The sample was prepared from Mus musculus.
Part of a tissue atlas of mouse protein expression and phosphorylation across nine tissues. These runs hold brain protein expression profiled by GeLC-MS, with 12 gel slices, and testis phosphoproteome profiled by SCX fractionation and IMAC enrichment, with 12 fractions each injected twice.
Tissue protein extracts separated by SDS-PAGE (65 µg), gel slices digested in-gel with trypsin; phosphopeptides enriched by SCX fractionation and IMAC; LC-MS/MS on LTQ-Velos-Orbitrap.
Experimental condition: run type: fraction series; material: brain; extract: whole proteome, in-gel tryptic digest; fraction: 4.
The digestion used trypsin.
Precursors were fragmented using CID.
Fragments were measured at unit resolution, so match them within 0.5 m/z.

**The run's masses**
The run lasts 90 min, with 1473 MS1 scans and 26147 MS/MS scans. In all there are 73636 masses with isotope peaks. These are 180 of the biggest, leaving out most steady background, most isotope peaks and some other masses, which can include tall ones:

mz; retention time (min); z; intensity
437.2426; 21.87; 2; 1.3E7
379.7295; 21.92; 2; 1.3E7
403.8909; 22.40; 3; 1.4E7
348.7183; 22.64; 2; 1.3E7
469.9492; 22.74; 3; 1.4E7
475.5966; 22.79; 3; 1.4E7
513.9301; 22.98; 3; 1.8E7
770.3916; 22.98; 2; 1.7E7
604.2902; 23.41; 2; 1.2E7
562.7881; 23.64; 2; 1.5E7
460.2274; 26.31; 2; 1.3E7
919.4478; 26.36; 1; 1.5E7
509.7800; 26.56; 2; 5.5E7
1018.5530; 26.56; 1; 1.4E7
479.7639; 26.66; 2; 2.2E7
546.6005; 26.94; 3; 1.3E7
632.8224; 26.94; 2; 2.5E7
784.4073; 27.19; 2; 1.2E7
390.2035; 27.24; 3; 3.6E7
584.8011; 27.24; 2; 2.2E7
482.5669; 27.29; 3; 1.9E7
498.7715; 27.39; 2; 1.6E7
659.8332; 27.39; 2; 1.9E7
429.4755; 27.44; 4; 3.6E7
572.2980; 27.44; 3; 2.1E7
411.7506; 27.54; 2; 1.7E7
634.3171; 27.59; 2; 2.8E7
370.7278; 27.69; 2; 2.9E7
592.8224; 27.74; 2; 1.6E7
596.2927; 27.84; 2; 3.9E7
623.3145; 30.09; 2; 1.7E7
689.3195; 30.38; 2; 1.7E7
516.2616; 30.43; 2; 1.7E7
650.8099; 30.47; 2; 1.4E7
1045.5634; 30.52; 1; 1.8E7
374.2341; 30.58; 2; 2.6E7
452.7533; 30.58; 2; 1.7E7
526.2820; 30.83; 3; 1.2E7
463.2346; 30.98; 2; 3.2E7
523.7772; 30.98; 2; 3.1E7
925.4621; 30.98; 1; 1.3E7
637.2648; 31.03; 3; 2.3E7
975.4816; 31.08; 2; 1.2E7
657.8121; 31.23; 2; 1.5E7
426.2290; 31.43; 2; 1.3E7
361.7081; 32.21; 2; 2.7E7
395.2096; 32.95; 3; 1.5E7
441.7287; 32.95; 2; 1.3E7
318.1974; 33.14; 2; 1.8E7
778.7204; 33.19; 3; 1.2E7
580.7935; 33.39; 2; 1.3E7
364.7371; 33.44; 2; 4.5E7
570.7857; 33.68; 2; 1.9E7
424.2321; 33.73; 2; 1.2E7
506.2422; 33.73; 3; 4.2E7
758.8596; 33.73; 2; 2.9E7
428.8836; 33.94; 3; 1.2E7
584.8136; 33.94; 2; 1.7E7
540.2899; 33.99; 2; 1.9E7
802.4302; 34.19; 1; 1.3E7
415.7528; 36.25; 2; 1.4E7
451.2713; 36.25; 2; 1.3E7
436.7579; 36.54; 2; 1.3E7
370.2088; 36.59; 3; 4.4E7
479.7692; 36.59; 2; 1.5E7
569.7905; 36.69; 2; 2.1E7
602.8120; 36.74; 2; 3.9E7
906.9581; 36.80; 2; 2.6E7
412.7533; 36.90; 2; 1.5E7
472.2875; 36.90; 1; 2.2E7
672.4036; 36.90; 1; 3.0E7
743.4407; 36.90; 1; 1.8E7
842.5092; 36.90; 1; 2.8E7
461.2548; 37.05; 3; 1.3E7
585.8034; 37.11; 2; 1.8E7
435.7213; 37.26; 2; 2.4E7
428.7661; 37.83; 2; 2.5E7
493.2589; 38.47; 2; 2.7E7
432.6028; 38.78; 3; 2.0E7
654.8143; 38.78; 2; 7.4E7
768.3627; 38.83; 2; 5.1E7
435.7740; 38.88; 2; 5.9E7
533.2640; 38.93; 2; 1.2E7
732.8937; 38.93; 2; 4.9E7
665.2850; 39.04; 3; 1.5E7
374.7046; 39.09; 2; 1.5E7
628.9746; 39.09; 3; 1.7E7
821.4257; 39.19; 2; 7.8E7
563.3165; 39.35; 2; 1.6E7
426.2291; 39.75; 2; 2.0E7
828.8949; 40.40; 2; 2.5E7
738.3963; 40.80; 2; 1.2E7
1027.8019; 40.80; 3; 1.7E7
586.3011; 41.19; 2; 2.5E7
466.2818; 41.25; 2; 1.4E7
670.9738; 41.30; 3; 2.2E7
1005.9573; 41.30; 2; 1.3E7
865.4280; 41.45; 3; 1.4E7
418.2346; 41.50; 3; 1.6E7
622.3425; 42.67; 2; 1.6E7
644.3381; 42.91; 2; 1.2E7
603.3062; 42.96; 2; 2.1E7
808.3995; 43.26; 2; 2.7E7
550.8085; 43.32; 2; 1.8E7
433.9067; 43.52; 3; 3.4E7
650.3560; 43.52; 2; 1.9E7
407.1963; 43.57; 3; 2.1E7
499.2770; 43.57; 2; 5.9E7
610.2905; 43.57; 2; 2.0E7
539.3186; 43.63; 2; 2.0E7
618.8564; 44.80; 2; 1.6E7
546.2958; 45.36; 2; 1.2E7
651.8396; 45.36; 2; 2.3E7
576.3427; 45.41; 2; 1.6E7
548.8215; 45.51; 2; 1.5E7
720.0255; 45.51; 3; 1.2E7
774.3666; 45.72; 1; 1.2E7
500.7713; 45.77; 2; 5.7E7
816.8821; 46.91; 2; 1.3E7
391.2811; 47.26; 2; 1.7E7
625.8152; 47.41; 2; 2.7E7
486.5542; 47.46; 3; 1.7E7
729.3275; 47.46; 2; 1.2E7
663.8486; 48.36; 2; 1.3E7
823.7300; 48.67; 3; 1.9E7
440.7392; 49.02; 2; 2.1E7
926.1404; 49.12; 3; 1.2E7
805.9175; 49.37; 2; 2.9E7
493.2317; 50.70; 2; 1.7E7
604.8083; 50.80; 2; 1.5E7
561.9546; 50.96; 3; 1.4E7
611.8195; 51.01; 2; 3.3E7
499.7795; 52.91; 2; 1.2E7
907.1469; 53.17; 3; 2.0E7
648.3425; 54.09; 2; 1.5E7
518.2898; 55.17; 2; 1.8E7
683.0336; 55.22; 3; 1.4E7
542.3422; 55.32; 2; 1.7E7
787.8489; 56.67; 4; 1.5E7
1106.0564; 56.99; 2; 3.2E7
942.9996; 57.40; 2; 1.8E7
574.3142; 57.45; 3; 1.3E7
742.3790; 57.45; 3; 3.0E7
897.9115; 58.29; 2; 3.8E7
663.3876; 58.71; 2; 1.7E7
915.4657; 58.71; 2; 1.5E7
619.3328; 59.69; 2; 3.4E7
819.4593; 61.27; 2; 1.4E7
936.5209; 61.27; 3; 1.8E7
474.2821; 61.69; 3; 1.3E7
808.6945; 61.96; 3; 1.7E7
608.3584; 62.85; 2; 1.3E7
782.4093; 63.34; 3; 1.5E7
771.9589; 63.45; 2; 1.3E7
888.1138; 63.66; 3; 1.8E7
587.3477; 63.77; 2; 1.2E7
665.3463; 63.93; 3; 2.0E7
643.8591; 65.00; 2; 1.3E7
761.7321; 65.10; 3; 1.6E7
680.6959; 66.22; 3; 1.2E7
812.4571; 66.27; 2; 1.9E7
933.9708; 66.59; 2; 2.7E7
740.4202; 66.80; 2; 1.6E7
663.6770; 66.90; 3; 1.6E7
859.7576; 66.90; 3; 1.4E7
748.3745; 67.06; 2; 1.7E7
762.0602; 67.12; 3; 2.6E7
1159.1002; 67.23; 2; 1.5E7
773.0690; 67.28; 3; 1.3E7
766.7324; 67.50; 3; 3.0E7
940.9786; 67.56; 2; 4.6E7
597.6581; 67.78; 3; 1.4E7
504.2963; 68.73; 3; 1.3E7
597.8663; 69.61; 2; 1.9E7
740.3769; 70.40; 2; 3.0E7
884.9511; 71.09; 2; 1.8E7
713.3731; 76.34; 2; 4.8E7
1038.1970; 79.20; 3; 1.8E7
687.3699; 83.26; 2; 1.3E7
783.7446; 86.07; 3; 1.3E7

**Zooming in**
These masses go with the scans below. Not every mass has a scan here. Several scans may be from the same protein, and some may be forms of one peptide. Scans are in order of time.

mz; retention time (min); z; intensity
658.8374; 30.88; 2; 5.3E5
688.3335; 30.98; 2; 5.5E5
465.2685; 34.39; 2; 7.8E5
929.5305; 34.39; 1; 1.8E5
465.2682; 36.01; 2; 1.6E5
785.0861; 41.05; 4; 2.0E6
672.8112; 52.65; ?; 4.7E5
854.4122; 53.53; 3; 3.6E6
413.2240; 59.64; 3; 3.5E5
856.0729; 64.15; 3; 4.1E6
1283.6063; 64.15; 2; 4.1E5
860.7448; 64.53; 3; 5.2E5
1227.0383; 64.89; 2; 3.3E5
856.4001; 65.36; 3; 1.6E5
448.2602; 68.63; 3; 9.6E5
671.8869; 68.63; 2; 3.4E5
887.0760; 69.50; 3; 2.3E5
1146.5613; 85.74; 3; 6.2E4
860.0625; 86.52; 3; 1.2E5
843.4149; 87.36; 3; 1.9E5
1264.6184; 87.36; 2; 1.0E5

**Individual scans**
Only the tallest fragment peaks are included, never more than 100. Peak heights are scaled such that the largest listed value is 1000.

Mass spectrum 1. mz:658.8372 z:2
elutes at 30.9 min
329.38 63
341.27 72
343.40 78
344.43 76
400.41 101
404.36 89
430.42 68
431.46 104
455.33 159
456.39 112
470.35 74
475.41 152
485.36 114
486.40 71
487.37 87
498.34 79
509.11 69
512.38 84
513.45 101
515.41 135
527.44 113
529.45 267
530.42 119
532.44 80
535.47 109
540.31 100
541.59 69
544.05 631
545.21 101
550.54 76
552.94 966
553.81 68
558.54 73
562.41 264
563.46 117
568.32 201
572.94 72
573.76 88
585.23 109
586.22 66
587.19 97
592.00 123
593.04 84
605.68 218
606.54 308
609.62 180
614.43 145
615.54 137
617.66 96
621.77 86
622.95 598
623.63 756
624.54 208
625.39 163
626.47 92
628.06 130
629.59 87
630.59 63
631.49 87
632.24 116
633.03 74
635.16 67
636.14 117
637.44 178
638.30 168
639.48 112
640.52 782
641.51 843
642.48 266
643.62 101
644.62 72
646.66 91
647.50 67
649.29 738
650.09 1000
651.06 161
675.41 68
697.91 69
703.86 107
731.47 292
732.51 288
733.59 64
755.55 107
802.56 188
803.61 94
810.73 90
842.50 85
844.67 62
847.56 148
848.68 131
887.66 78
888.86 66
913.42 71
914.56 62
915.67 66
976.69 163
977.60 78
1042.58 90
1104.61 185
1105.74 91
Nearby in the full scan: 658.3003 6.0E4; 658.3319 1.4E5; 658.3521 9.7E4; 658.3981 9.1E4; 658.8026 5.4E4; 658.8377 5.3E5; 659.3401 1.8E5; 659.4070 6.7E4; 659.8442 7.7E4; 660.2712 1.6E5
Putative peptide: VIQEDGLSAEQK [high]
Fragment ions:
- b3, 341.27
- y3, 404.36
- b4, 470.35
- y4, 475.41
- y10-18(2+), 544.05
- y10(2+), 552.94
- y5, 562.41
- y5 isotope, 563.46
- b5-17, 568.32
- y11(2+), 609.62
- parent-18(2+), 650.09
- y6, 675.41
- y7, 732.51
- y7 isotope, 733.59
- b7, 755.55
- b8, 842.50
- y8, 847.56
- b9, 913.42
- y9, 976.69
- y9 isotope, 977.60
- b10, 1042.58
- y10, 1104.61
- y10 isotope, 1105.74

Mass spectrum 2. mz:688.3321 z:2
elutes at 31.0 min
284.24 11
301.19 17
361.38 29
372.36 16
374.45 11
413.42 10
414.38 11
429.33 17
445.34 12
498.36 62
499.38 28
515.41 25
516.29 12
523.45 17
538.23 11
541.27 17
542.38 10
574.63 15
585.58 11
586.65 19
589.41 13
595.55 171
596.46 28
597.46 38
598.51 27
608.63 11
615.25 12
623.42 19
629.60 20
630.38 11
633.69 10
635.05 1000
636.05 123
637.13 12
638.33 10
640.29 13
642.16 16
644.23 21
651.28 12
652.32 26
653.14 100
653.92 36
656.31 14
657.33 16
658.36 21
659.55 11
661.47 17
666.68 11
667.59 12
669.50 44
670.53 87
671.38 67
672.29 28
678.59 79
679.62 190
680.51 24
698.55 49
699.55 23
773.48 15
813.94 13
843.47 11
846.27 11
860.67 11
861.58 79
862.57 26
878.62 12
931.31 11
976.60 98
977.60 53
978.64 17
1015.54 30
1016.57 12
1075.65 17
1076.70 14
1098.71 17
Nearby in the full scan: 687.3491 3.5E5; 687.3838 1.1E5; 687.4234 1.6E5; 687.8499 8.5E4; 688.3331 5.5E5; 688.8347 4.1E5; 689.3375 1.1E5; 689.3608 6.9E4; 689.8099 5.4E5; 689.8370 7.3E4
Putative peptide: AN(+0.98)NVDYTVHSVR [low]; else ANN(+0.98)VDYTVHSVR [low]
Fragment ions for the first candidate:
- y3, 361.38
- b5, 515.41
- b5 isotope, 516.29
- y10(2+), 595.55
- y5, 597.46
- y11(2+), 653.14
- parent-18(2+), 679.62
- y6, 698.55
- y6 isotope, 699.55
- y7, 861.58
- y7 isotope, 862.57
- y8, 976.60
- y8 isotope, 977.60
- b9, 1015.54
- b9 isotope, 1016.57

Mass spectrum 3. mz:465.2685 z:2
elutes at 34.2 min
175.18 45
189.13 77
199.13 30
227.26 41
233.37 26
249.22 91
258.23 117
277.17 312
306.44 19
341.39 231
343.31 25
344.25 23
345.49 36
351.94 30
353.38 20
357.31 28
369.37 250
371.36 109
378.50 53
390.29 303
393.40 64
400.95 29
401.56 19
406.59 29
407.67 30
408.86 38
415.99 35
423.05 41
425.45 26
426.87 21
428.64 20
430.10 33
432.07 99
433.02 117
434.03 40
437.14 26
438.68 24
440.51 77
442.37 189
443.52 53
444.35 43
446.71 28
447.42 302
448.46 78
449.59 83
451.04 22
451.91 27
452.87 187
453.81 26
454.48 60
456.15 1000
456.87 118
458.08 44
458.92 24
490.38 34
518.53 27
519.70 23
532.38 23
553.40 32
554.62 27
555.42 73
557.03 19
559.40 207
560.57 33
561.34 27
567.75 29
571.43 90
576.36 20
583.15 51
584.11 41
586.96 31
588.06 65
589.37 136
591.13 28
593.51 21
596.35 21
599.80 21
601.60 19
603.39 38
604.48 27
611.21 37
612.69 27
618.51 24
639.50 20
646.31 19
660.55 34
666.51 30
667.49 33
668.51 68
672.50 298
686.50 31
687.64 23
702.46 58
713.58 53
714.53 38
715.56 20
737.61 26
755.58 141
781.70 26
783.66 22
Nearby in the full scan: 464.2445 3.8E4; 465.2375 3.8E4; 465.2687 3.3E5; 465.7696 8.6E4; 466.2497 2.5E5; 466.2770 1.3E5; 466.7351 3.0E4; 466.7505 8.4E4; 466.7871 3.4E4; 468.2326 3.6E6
Putative peptide: SSSLTLPPK [fairly high]
Fragment ions:
- b2, 175.18
- y3, 341.39
- y7-18(2+), 369.37
- parent-18(2+), 456.15
- y5, 555.42
- b6-18, 571.43
- b6, 589.37
- b7, 686.50
- y7, 755.58

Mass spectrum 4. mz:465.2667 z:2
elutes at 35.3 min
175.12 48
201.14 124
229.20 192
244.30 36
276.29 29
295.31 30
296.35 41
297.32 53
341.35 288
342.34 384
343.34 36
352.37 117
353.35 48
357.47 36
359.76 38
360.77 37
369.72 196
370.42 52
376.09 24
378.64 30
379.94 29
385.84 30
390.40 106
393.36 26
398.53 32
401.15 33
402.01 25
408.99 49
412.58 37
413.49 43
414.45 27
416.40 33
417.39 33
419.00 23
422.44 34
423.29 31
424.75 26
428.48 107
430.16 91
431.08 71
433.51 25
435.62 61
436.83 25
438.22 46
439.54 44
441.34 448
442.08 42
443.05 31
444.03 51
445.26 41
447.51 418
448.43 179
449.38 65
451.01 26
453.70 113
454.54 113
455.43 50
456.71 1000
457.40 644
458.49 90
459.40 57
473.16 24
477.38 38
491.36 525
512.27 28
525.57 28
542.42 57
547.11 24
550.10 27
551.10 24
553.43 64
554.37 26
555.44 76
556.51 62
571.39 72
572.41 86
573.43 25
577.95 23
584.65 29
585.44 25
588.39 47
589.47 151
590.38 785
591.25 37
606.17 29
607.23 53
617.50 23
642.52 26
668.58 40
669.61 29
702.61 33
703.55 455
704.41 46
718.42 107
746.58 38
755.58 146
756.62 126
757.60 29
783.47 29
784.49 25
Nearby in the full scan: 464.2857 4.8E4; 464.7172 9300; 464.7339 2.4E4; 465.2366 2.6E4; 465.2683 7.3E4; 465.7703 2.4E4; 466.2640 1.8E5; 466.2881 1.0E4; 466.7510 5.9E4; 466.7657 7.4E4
The same precursor as scan 3. Shared peaks include scan 3's b2, b6, y3, y5 and y7.
Putative peptide: SSSLTLPPK [low]
Fragment ions:
- b2, 175.12
- y3, 341.35
- parent-18(2+), 456.71
- y5, 555.44
- b6-18, 571.39
- b6, 589.47
- y7, 755.58
- b8, 783.47

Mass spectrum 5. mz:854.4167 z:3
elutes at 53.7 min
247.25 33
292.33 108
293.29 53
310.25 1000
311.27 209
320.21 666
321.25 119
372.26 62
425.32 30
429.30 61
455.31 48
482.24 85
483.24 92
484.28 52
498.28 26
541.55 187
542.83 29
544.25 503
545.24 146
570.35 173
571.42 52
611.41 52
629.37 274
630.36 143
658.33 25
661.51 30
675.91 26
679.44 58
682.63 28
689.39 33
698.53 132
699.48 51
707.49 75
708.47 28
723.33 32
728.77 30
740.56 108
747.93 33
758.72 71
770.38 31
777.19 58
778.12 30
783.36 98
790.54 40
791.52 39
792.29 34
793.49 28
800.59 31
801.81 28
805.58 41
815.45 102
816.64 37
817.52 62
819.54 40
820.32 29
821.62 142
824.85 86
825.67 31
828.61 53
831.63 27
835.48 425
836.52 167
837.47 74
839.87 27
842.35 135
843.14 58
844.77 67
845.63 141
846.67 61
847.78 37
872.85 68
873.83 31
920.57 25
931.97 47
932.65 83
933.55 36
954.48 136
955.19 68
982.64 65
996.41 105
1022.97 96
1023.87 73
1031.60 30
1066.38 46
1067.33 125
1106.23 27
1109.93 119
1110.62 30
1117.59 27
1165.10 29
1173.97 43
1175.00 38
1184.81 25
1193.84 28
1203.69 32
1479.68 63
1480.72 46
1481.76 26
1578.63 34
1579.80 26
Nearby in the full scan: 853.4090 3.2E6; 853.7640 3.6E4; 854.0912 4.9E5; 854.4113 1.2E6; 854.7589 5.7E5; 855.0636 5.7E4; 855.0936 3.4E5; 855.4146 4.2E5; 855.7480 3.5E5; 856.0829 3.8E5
Putative peptide: no reliable match

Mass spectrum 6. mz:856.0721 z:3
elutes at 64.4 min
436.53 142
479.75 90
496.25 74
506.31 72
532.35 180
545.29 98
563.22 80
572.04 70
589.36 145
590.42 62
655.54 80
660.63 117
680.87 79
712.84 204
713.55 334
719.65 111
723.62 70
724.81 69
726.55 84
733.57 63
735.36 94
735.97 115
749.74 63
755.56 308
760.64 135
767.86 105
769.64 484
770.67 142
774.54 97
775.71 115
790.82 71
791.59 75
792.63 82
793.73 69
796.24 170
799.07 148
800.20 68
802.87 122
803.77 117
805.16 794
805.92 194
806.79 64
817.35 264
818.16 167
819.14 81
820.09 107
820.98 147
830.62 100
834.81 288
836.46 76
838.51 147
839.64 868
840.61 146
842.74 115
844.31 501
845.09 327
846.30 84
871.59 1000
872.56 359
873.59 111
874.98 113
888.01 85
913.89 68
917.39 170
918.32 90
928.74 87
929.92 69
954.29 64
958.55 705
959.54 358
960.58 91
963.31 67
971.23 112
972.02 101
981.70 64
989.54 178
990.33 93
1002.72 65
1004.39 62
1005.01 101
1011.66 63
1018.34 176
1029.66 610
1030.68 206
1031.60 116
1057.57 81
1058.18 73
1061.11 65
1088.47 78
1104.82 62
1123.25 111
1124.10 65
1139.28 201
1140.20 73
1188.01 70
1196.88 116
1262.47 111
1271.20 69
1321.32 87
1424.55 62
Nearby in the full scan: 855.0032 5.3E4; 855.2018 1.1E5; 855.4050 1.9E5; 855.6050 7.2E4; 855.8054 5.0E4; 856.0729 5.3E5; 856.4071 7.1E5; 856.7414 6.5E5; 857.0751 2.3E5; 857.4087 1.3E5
Putative peptide: EGLHYTEVC(+57.02)GYDIASPNAGPLFR [high]
Fragment ions:
- y8(2+), 436.53
- y4, 532.35
- b9(2+), 545.29
- y11(2+), 572.04
- y5, 589.36
- y5 isotope, 590.42
- b11(2+), 655.54
- y6, 660.63
- b12(2+), 712.84
- b13(2+), 769.64
- y7, 774.54
- b14(2+), 805.16
- b7, 830.62
- b15-18(2+), 839.64
- y8, 871.59
- y8 isotope, 872.56
- b16-18(2+), 888.01
- b17(2+), 954.29
- y9, 958.55
- y9 isotope, 959.54
- b18(2+), 989.54
- y10-18, 1011.66
- b19(2+), 1018.34
- y10, 1029.66
- y10 isotope, 1030.68
- b21(2+), 1123.25
- b22(2+), 1196.88
- b12, 1424.55

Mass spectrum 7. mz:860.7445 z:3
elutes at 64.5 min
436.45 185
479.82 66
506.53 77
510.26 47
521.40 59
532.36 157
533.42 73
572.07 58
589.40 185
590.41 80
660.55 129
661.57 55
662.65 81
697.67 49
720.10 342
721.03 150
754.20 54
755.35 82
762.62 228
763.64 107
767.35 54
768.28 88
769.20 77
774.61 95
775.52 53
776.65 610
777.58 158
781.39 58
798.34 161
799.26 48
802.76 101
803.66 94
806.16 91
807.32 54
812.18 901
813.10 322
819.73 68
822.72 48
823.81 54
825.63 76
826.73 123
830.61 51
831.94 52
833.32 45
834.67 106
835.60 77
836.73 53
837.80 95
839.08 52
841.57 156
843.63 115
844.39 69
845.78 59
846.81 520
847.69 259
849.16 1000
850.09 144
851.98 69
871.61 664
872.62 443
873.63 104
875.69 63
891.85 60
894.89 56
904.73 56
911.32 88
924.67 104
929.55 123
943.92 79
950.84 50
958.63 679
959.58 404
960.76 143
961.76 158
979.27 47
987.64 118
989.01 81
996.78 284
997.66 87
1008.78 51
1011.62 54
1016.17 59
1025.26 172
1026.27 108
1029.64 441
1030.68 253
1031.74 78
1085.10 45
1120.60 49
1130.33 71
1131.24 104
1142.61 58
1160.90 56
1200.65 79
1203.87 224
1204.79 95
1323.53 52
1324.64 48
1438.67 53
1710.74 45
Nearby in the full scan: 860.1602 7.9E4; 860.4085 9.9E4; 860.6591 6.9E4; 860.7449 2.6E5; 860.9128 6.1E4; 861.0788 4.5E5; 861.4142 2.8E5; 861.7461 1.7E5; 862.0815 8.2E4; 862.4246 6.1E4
Relative to scan 6, the neutral mass is about 14.02 Da heavier. Recurring here: that scan's y5, y6, y7, y8, y8(2+), y9, y10 and y11(2+). Moved by the same mass, divided by the ion's charge: scan 6's b11(2+) to 662.65, b12 to 1438.67, b12(2+) to 720.10, b13(2+) to 776.65, b14(2+) to 812.18.
Putative peptide: EGLHYTEVC(+71.04)GYDIASPNAGPLFR [medium]
Fragment ions:
- y8(2+), 436.45
- y9(2+), 479.82
- y4, 532.36
- y4 isotope, 533.42
- y11(2+), 572.07
- y5, 589.40
- y5 isotope, 590.41
- y6, 660.55
- y6 isotope, 661.57
- b11(2+), 662.65
- b12(2+), 720.10
- y7, 774.61
- y7 isotope, 775.52
- b13(2+), 776.65
- b14(2+), 812.18
- y15(2+), 826.73
- y8, 871.61
- y8 isotope, 872.62
- b8, 929.55
- y9, 958.63
- y9 isotope, 959.58
- b18-18(2+), 987.64
- b18(2+), 996.78
- y10-18, 1011.62
- b19(2+), 1025.26
- y10, 1029.64
- y10 isotope, 1030.68
- b21(2+), 1130.33
- b22(2+), 1203.87
- b11, 1323.53
- b11 isotope, 1324.64
- b12, 1438.67

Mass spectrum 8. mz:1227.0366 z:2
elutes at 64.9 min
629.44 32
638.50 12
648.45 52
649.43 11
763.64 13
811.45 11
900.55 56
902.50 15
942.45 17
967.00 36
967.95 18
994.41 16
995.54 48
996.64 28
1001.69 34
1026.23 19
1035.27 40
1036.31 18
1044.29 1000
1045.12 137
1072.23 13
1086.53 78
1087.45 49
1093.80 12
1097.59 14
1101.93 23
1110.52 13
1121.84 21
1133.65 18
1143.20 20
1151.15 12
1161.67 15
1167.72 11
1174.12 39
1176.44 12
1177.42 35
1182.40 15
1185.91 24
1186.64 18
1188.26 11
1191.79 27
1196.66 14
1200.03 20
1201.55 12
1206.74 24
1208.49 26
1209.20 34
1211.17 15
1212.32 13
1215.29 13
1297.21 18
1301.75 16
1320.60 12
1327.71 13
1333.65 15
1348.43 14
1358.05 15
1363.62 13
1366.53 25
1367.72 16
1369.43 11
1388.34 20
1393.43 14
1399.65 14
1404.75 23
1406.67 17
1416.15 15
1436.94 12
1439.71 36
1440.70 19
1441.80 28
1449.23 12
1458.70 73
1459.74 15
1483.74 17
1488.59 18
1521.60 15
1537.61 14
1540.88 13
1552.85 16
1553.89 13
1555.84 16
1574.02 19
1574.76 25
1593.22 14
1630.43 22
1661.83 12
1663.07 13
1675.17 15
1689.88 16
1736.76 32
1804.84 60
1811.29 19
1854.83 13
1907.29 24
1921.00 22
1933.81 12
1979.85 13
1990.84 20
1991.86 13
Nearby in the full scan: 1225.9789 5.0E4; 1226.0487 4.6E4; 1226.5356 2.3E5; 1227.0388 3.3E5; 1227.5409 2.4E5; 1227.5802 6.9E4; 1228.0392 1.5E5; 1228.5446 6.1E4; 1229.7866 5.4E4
Putative peptide: YSDPGPVYDC(+57.02)LVWHDGETWR selected as M+1 [high]
Fragment ions:
- y5, 648.45
- y5 isotope, 649.43
- y7, 900.55
- y15(2+), 967.00
- y16(2+), 995.54
- y17(2+), 1044.29
- y8, 1086.53
- y8 isotope, 1087.45
- b12, 1366.53
- b12 isotope, 1367.72
- y11-17, 1441.80
- y11, 1458.70
- y11 isotope, 1459.74
- y13, 1736.76
- b15, 1804.84

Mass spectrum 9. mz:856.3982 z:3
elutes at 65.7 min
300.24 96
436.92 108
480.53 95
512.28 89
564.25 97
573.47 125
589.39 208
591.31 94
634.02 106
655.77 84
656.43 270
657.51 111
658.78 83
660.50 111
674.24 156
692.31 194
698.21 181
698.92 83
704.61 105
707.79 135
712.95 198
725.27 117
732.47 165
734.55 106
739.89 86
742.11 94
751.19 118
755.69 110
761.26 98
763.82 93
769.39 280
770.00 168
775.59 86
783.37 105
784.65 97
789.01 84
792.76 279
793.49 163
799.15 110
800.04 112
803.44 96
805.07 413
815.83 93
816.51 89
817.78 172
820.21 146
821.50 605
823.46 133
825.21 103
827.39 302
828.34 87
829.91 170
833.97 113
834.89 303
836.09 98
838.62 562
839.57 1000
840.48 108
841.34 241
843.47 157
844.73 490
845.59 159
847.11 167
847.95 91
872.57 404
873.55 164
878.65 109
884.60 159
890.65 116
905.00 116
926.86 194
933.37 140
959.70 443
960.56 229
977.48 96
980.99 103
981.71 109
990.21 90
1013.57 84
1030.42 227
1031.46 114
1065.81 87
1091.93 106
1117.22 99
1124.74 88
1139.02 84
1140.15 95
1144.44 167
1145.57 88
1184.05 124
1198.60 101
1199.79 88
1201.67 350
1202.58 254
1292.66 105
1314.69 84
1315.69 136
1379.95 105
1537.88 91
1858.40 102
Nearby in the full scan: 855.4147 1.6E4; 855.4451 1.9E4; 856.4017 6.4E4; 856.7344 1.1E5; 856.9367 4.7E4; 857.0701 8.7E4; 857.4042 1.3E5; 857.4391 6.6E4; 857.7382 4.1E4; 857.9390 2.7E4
Against scan 6, the neutral mass is about 0.98 Da heavier. The peaks in common include scan 6's b11(2+), b12(2+), b13(2+), b14(2+), y5 and y6.
Putative peptide: EGLHYTEVC(+57.02)GYDIASPN(+0.98)AGPLFR [high]
Fragment ions:
- b3, 300.24
- y9(2+), 480.53
- y5, 589.39
- b11(2+), 655.77
- y6, 660.50
- b12(2+), 712.95
- y14(2+), 739.89
- b13(2+), 769.39
- y7, 775.59
- b14(2+), 805.07
- y15(2+), 820.21
- b15-18(2+), 839.57
- y8, 872.57
- y8 isotope, 873.55
- y9, 959.70
- y9 isotope, 960.56
- b18(2+), 990.21
- y10-17, 1013.57
- y10, 1030.42
- y10 isotope, 1031.46
- b13, 1537.88

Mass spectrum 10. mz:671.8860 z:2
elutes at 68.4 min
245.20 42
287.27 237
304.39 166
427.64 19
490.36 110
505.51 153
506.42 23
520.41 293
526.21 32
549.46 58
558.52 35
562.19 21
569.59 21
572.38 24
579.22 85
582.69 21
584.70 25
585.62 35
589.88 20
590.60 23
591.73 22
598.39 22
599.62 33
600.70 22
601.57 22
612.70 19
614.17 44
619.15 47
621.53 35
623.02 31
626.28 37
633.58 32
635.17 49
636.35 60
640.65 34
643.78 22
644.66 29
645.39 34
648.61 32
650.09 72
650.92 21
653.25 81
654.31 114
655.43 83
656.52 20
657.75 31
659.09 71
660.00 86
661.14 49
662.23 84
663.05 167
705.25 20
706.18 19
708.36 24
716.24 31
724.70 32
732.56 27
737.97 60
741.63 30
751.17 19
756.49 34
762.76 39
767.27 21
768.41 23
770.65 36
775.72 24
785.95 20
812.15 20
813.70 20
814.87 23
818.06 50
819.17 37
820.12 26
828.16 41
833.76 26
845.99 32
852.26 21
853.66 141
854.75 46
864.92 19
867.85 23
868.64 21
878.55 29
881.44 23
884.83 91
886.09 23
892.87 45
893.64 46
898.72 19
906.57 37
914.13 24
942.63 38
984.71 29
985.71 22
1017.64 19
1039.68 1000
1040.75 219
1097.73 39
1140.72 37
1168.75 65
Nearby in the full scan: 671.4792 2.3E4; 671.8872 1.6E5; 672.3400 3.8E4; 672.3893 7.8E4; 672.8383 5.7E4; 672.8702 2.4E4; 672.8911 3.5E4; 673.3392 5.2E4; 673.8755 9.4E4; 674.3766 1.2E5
Putative peptide: FRPPLLEMLAR [high]
Fragment ions:
- b2-17, 287.27
- b2, 304.39
- y4, 490.36
- y9(2+), 520.41
- parent-18(2+), 663.05
- y6, 732.56
- b7, 853.66
- b7 isotope, 854.75
- y8, 942.63
- b8, 984.71
- b8 isotope, 985.71
- y9, 1039.68
- y9 isotope, 1040.75
- b9, 1097.73
- b10, 1168.75

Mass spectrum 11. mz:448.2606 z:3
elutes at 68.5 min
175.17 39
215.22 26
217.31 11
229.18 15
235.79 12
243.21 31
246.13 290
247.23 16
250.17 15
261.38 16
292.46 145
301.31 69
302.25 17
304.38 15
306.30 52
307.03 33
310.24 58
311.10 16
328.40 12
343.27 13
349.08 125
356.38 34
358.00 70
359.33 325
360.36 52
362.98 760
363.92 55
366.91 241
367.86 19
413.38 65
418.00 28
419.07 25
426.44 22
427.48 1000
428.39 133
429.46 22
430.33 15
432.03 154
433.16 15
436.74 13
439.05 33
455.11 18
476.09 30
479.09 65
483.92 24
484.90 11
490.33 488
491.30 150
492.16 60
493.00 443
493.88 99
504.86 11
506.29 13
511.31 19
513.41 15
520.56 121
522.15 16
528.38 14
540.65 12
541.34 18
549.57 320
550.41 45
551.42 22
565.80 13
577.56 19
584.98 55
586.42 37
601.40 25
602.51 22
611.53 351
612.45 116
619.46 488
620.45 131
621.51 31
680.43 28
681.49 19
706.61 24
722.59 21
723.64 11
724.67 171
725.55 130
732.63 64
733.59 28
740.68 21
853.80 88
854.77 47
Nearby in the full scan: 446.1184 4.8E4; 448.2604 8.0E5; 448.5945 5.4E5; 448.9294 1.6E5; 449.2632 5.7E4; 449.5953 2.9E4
Same neutral mass as scan 10, at another charge and at about the same time. Shared peaks include that scan's b7, y4, y6 and y9(2+).
Putative peptide: FRPPLLEMLAR [high]
Fragment ions:
- y1, 175.17
- y2 or y4(2+), 246.13
- b5(2+), 306.30
- y3, 359.33
- y3 isotope, 360.36
- b6(2+), 362.98
- y6(2+), 366.91
- b7(2+), 427.48
- y4, 490.33
- y4 isotope, 491.30
- b8(2+), 493.00
- y9(2+), 520.56
- b9(2+), 549.57
- b10(2+), 584.98
- b5, 611.53
- b5 isotope, 612.45
- y5, 619.46
- y5 isotope, 620.45
- b6-18, 706.61
- b6, 724.67
- y6, 732.63
- y6 isotope, 733.59
- b7, 853.80
- b7 isotope, 854.77

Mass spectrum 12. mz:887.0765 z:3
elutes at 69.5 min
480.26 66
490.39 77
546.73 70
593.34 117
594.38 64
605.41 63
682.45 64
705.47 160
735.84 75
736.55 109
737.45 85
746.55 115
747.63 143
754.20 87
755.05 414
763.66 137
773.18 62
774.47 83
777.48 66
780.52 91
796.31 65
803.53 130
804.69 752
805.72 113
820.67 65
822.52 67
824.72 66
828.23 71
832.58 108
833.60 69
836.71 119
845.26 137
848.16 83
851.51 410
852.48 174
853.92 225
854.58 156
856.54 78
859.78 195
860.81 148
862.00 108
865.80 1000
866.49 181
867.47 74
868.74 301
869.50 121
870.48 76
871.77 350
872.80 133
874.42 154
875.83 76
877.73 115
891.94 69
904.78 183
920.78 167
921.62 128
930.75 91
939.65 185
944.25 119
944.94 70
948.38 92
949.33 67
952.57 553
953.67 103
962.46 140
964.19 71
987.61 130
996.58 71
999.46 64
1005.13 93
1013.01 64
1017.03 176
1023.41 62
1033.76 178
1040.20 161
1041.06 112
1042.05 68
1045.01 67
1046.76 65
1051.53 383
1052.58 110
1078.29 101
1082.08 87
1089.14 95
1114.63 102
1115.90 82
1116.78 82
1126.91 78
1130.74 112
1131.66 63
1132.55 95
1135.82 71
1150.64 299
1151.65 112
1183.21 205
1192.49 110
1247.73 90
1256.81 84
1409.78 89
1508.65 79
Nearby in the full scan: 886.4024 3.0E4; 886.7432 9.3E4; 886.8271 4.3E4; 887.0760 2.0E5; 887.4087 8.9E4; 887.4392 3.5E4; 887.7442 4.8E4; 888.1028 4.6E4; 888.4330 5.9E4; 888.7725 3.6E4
Putative peptide: NFAM(+15.99)IGLGC(+57.02)GEGGEVVVTDMDTIEK selected as M+1 [high]
Fragment ions:
- b4, 480.26
- y4, 490.39
- b5, 593.34
- y5, 605.41
- b14(2+), 705.47
- y6, 736.55
- b15(2+), 755.05
- b16(2+), 804.69
- b8, 820.67
- y7, 851.51
- y7 isotope, 852.48
- b17(2+), 853.92
- b18(2+), 904.78
- y18(2+), 948.38
- y8, 952.57
- y8 isotope, 953.67
- y19(2+), 1005.13
- y20(2+), 1033.76
- y9, 1051.53
- y9 isotope, 1052.58
- y10-18, 1132.55
- b22(2+), 1135.82
- y10, 1150.64
- y10 isotope, 1151.65
- b23-18(2+), 1183.21
- b23(2+), 1192.49
- b24(2+), 1256.81
- b14, 1409.78
- b15, 1508.65

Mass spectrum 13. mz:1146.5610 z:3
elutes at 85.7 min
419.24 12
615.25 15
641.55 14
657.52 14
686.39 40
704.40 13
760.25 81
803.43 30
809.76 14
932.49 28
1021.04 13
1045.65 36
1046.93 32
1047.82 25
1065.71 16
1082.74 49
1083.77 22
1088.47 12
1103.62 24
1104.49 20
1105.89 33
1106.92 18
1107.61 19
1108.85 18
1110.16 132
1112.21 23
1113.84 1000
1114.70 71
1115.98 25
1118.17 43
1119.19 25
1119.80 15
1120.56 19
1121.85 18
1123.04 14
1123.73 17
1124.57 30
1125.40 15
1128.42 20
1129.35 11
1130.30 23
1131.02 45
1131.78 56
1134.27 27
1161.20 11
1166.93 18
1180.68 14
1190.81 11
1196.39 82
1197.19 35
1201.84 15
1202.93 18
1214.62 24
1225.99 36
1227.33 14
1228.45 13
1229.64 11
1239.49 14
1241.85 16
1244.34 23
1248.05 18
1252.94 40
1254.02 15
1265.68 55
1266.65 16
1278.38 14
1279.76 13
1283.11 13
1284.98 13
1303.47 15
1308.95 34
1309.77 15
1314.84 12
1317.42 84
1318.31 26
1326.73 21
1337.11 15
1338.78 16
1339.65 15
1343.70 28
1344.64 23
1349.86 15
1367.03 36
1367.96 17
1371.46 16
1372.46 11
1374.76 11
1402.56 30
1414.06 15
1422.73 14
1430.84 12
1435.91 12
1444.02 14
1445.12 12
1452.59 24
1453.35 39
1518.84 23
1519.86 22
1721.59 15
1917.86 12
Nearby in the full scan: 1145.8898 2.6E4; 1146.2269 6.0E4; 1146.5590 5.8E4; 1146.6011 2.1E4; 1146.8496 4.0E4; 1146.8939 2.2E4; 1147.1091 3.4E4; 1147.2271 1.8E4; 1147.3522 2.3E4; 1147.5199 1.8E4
Putative peptide: C(+57.02)AMGITAVEILN(+0.98)AC(+57.02)DEAVPAAVDSLSHPAVNLK [medium]; else C(+57.02)AMGITAVEILNAC(+57.02)DEAVPAAVDSLSHPAVNLK selected as M+1 [very low]; else C(+57.02)AMGITAVEILNAC(+57.02)DEAVPAAVDSLSHPAVN(+0.98)LK [very low]
Fragment ions for the first candidate:
- y15(2+) or y7-18, 760.25
- y20(2+), 1046.93
- y21(2+), 1082.74
- y22-18(2+), 1131.02
- y23(2+), 1196.39
- y25(2+), 1317.42
- y28(2+), 1453.35
- y15, 1518.84
- y15 isotope, 1519.86

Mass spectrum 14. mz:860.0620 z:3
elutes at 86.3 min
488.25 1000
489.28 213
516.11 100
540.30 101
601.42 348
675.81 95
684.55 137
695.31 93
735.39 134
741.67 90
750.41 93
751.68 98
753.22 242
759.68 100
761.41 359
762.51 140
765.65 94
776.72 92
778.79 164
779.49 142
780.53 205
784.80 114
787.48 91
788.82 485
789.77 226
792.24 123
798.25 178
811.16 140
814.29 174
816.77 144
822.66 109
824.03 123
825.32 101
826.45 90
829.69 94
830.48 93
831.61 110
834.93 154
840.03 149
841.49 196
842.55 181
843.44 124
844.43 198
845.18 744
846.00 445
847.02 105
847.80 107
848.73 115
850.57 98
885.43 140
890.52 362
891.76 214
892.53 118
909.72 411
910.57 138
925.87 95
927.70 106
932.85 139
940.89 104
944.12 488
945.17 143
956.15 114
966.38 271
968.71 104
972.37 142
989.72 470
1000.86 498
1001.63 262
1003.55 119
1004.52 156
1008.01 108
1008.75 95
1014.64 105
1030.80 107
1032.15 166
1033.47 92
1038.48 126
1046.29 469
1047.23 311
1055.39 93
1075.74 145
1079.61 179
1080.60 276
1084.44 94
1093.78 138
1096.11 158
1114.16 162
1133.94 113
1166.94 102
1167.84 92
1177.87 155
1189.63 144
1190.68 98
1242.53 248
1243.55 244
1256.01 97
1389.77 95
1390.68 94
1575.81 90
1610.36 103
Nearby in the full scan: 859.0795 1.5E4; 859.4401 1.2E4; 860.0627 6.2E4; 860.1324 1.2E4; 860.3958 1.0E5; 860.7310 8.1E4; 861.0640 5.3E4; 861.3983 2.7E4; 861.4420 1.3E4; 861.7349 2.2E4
Putative peptide: FM(+15.99)PIM(+15.99)QWLYFDALEC(+57.02)LPEDK [high]
Fragment ions:
- y4, 488.25
- y4 isotope, 489.28
- y5, 601.42
- b10(2+), 695.31
- y12(2+), 750.41
- b11(2+), 753.22
- y6, 761.41
- y6 isotope, 762.51
- b6, 780.53
- b12(2+), 788.82
- b13(2+), 845.18
- y7, 890.52
- b14(2+), 909.72
- b7, 966.38
- b15(2+), 989.72
- y8, 1003.55
- b16(2+), 1046.29
- b8, 1079.61
- y10, 1189.63
- y10 isotope, 1190.68
- b9, 1242.53
- b9 isotope, 1243.55
- b10, 1389.77
- b10 isotope, 1390.68
- b12, 1575.81

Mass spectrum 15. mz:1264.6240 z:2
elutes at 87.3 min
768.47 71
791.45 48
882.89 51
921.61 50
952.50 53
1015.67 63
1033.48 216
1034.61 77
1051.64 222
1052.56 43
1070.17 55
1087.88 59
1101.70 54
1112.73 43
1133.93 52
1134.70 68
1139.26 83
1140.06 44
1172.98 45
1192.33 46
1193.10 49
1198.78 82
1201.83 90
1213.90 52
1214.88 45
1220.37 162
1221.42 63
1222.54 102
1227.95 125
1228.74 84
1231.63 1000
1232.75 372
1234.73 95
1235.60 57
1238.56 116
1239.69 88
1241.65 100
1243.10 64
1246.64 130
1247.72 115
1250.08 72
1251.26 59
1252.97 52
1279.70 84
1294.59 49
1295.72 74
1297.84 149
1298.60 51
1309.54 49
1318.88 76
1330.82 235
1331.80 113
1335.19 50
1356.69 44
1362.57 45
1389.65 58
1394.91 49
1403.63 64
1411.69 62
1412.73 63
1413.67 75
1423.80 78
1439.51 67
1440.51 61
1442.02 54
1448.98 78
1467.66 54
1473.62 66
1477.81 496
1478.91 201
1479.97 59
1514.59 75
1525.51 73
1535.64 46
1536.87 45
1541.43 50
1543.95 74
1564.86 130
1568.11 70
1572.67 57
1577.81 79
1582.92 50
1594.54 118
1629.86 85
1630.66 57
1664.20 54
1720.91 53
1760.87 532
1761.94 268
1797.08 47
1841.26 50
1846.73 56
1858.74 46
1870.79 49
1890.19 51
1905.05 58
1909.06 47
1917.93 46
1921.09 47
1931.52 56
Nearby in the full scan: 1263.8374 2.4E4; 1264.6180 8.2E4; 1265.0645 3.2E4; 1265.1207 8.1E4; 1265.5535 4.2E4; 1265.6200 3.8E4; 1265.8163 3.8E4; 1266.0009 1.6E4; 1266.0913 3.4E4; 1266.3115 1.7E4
Putative peptide: IFEAC(+57.02)FPSVFVPDVEEEVSSLK [fairly high]
Fragment ions:
- b6, 768.47
- y7, 791.45
- b8, 952.50
- b9-18, 1033.48
- b9, 1051.64
- b9 isotope, 1052.56
- b10, 1198.78
- y11, 1231.63
- y11 isotope, 1232.75
- b11-18, 1279.70
- b11, 1297.84
- y12, 1330.82
- y12 isotope, 1331.80
- b12, 1394.91
- y13, 1477.81
- y13 isotope, 1478.91
- y16, 1760.87
- y16 isotope, 1761.94

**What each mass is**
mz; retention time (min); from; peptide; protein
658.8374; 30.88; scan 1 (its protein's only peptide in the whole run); VIQEDGLSAEQK; Dnaaf9 (rests on one peptide)
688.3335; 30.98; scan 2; AN(+0.98)NVDYTVHSVR (site uncertain); Tpp2
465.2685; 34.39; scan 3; SSSLTLPPK; Tpp2
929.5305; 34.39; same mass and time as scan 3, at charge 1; SSSLTLPPK; Tpp2
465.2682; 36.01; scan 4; SSSLTLPPK (uncertain); Tpp2, if the peptide is right
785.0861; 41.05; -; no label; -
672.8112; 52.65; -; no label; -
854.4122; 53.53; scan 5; no label; -
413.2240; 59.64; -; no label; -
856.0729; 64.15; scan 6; EGLHYTEVC(+57.02)GYDIASPNAGPLFR; Tpp2
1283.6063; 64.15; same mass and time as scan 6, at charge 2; EGLHYTEVC(+57.02)GYDIASPNAGPLFR; Tpp2
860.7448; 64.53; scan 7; EGLHYTEVC(+71.04)GYDIASPNAGPLFR (uncertain); Tpp2, if the peptide is right
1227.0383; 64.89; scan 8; YSDPGPVYDC(+57.02)LVWHDGETWR selected as M+1; Tpp2
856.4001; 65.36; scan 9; EGLHYTEVC(+57.02)GYDIASPN(+0.98)AGPLFR; Tpp2
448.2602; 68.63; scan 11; FRPPLLEMLAR; Wdr7
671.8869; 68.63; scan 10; FRPPLLEMLAR; Wdr7
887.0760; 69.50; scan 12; NFAM(+15.99)IGLGC(+57.02)GEGGEVVVTDMDTIEK selected as M+1; Uba1
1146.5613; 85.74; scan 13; C(+57.02)AMGITAVEILN(+0.98)AC(+57.02)DEAVPAAVDSLSHPAVNLK (uncertain); Wdr7
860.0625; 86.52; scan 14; FM(+15.99)PIM(+15.99)QWLYFDALEC(+57.02)LPEDK; Uba1
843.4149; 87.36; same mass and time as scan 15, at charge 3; IFEAC(+57.02)FPSVFVPDVEEEVSSLK; Aftph
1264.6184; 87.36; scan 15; IFEAC(+57.02)FPSVFVPDVEEEVSSLK; Aftph

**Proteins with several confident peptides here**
- Scans 2, 3, 6, 8 and 9: 4 peptides of Tripeptidyl-peptidase 2 (Tpp2, Q64514). These scans cover residues 188-207, 468-479, 606-628 and 936-944 of its 1262 residues. Scans 4 and 7 may belong here too.
- Scans 10, 11 and 13: 2 peptides of WD repeat-containing protein 7 (Wdr7, Q920I9). These scans cover residues 597-629 and 1003-1013 of its 1489 residues.
- Scans 12 and 14: 2 peptides of Ubiquitin-like modifier-activating enzyme 1 (Uba1, Q02053). These scans cover residues 417-436 and 486-510 of its 1058 residues.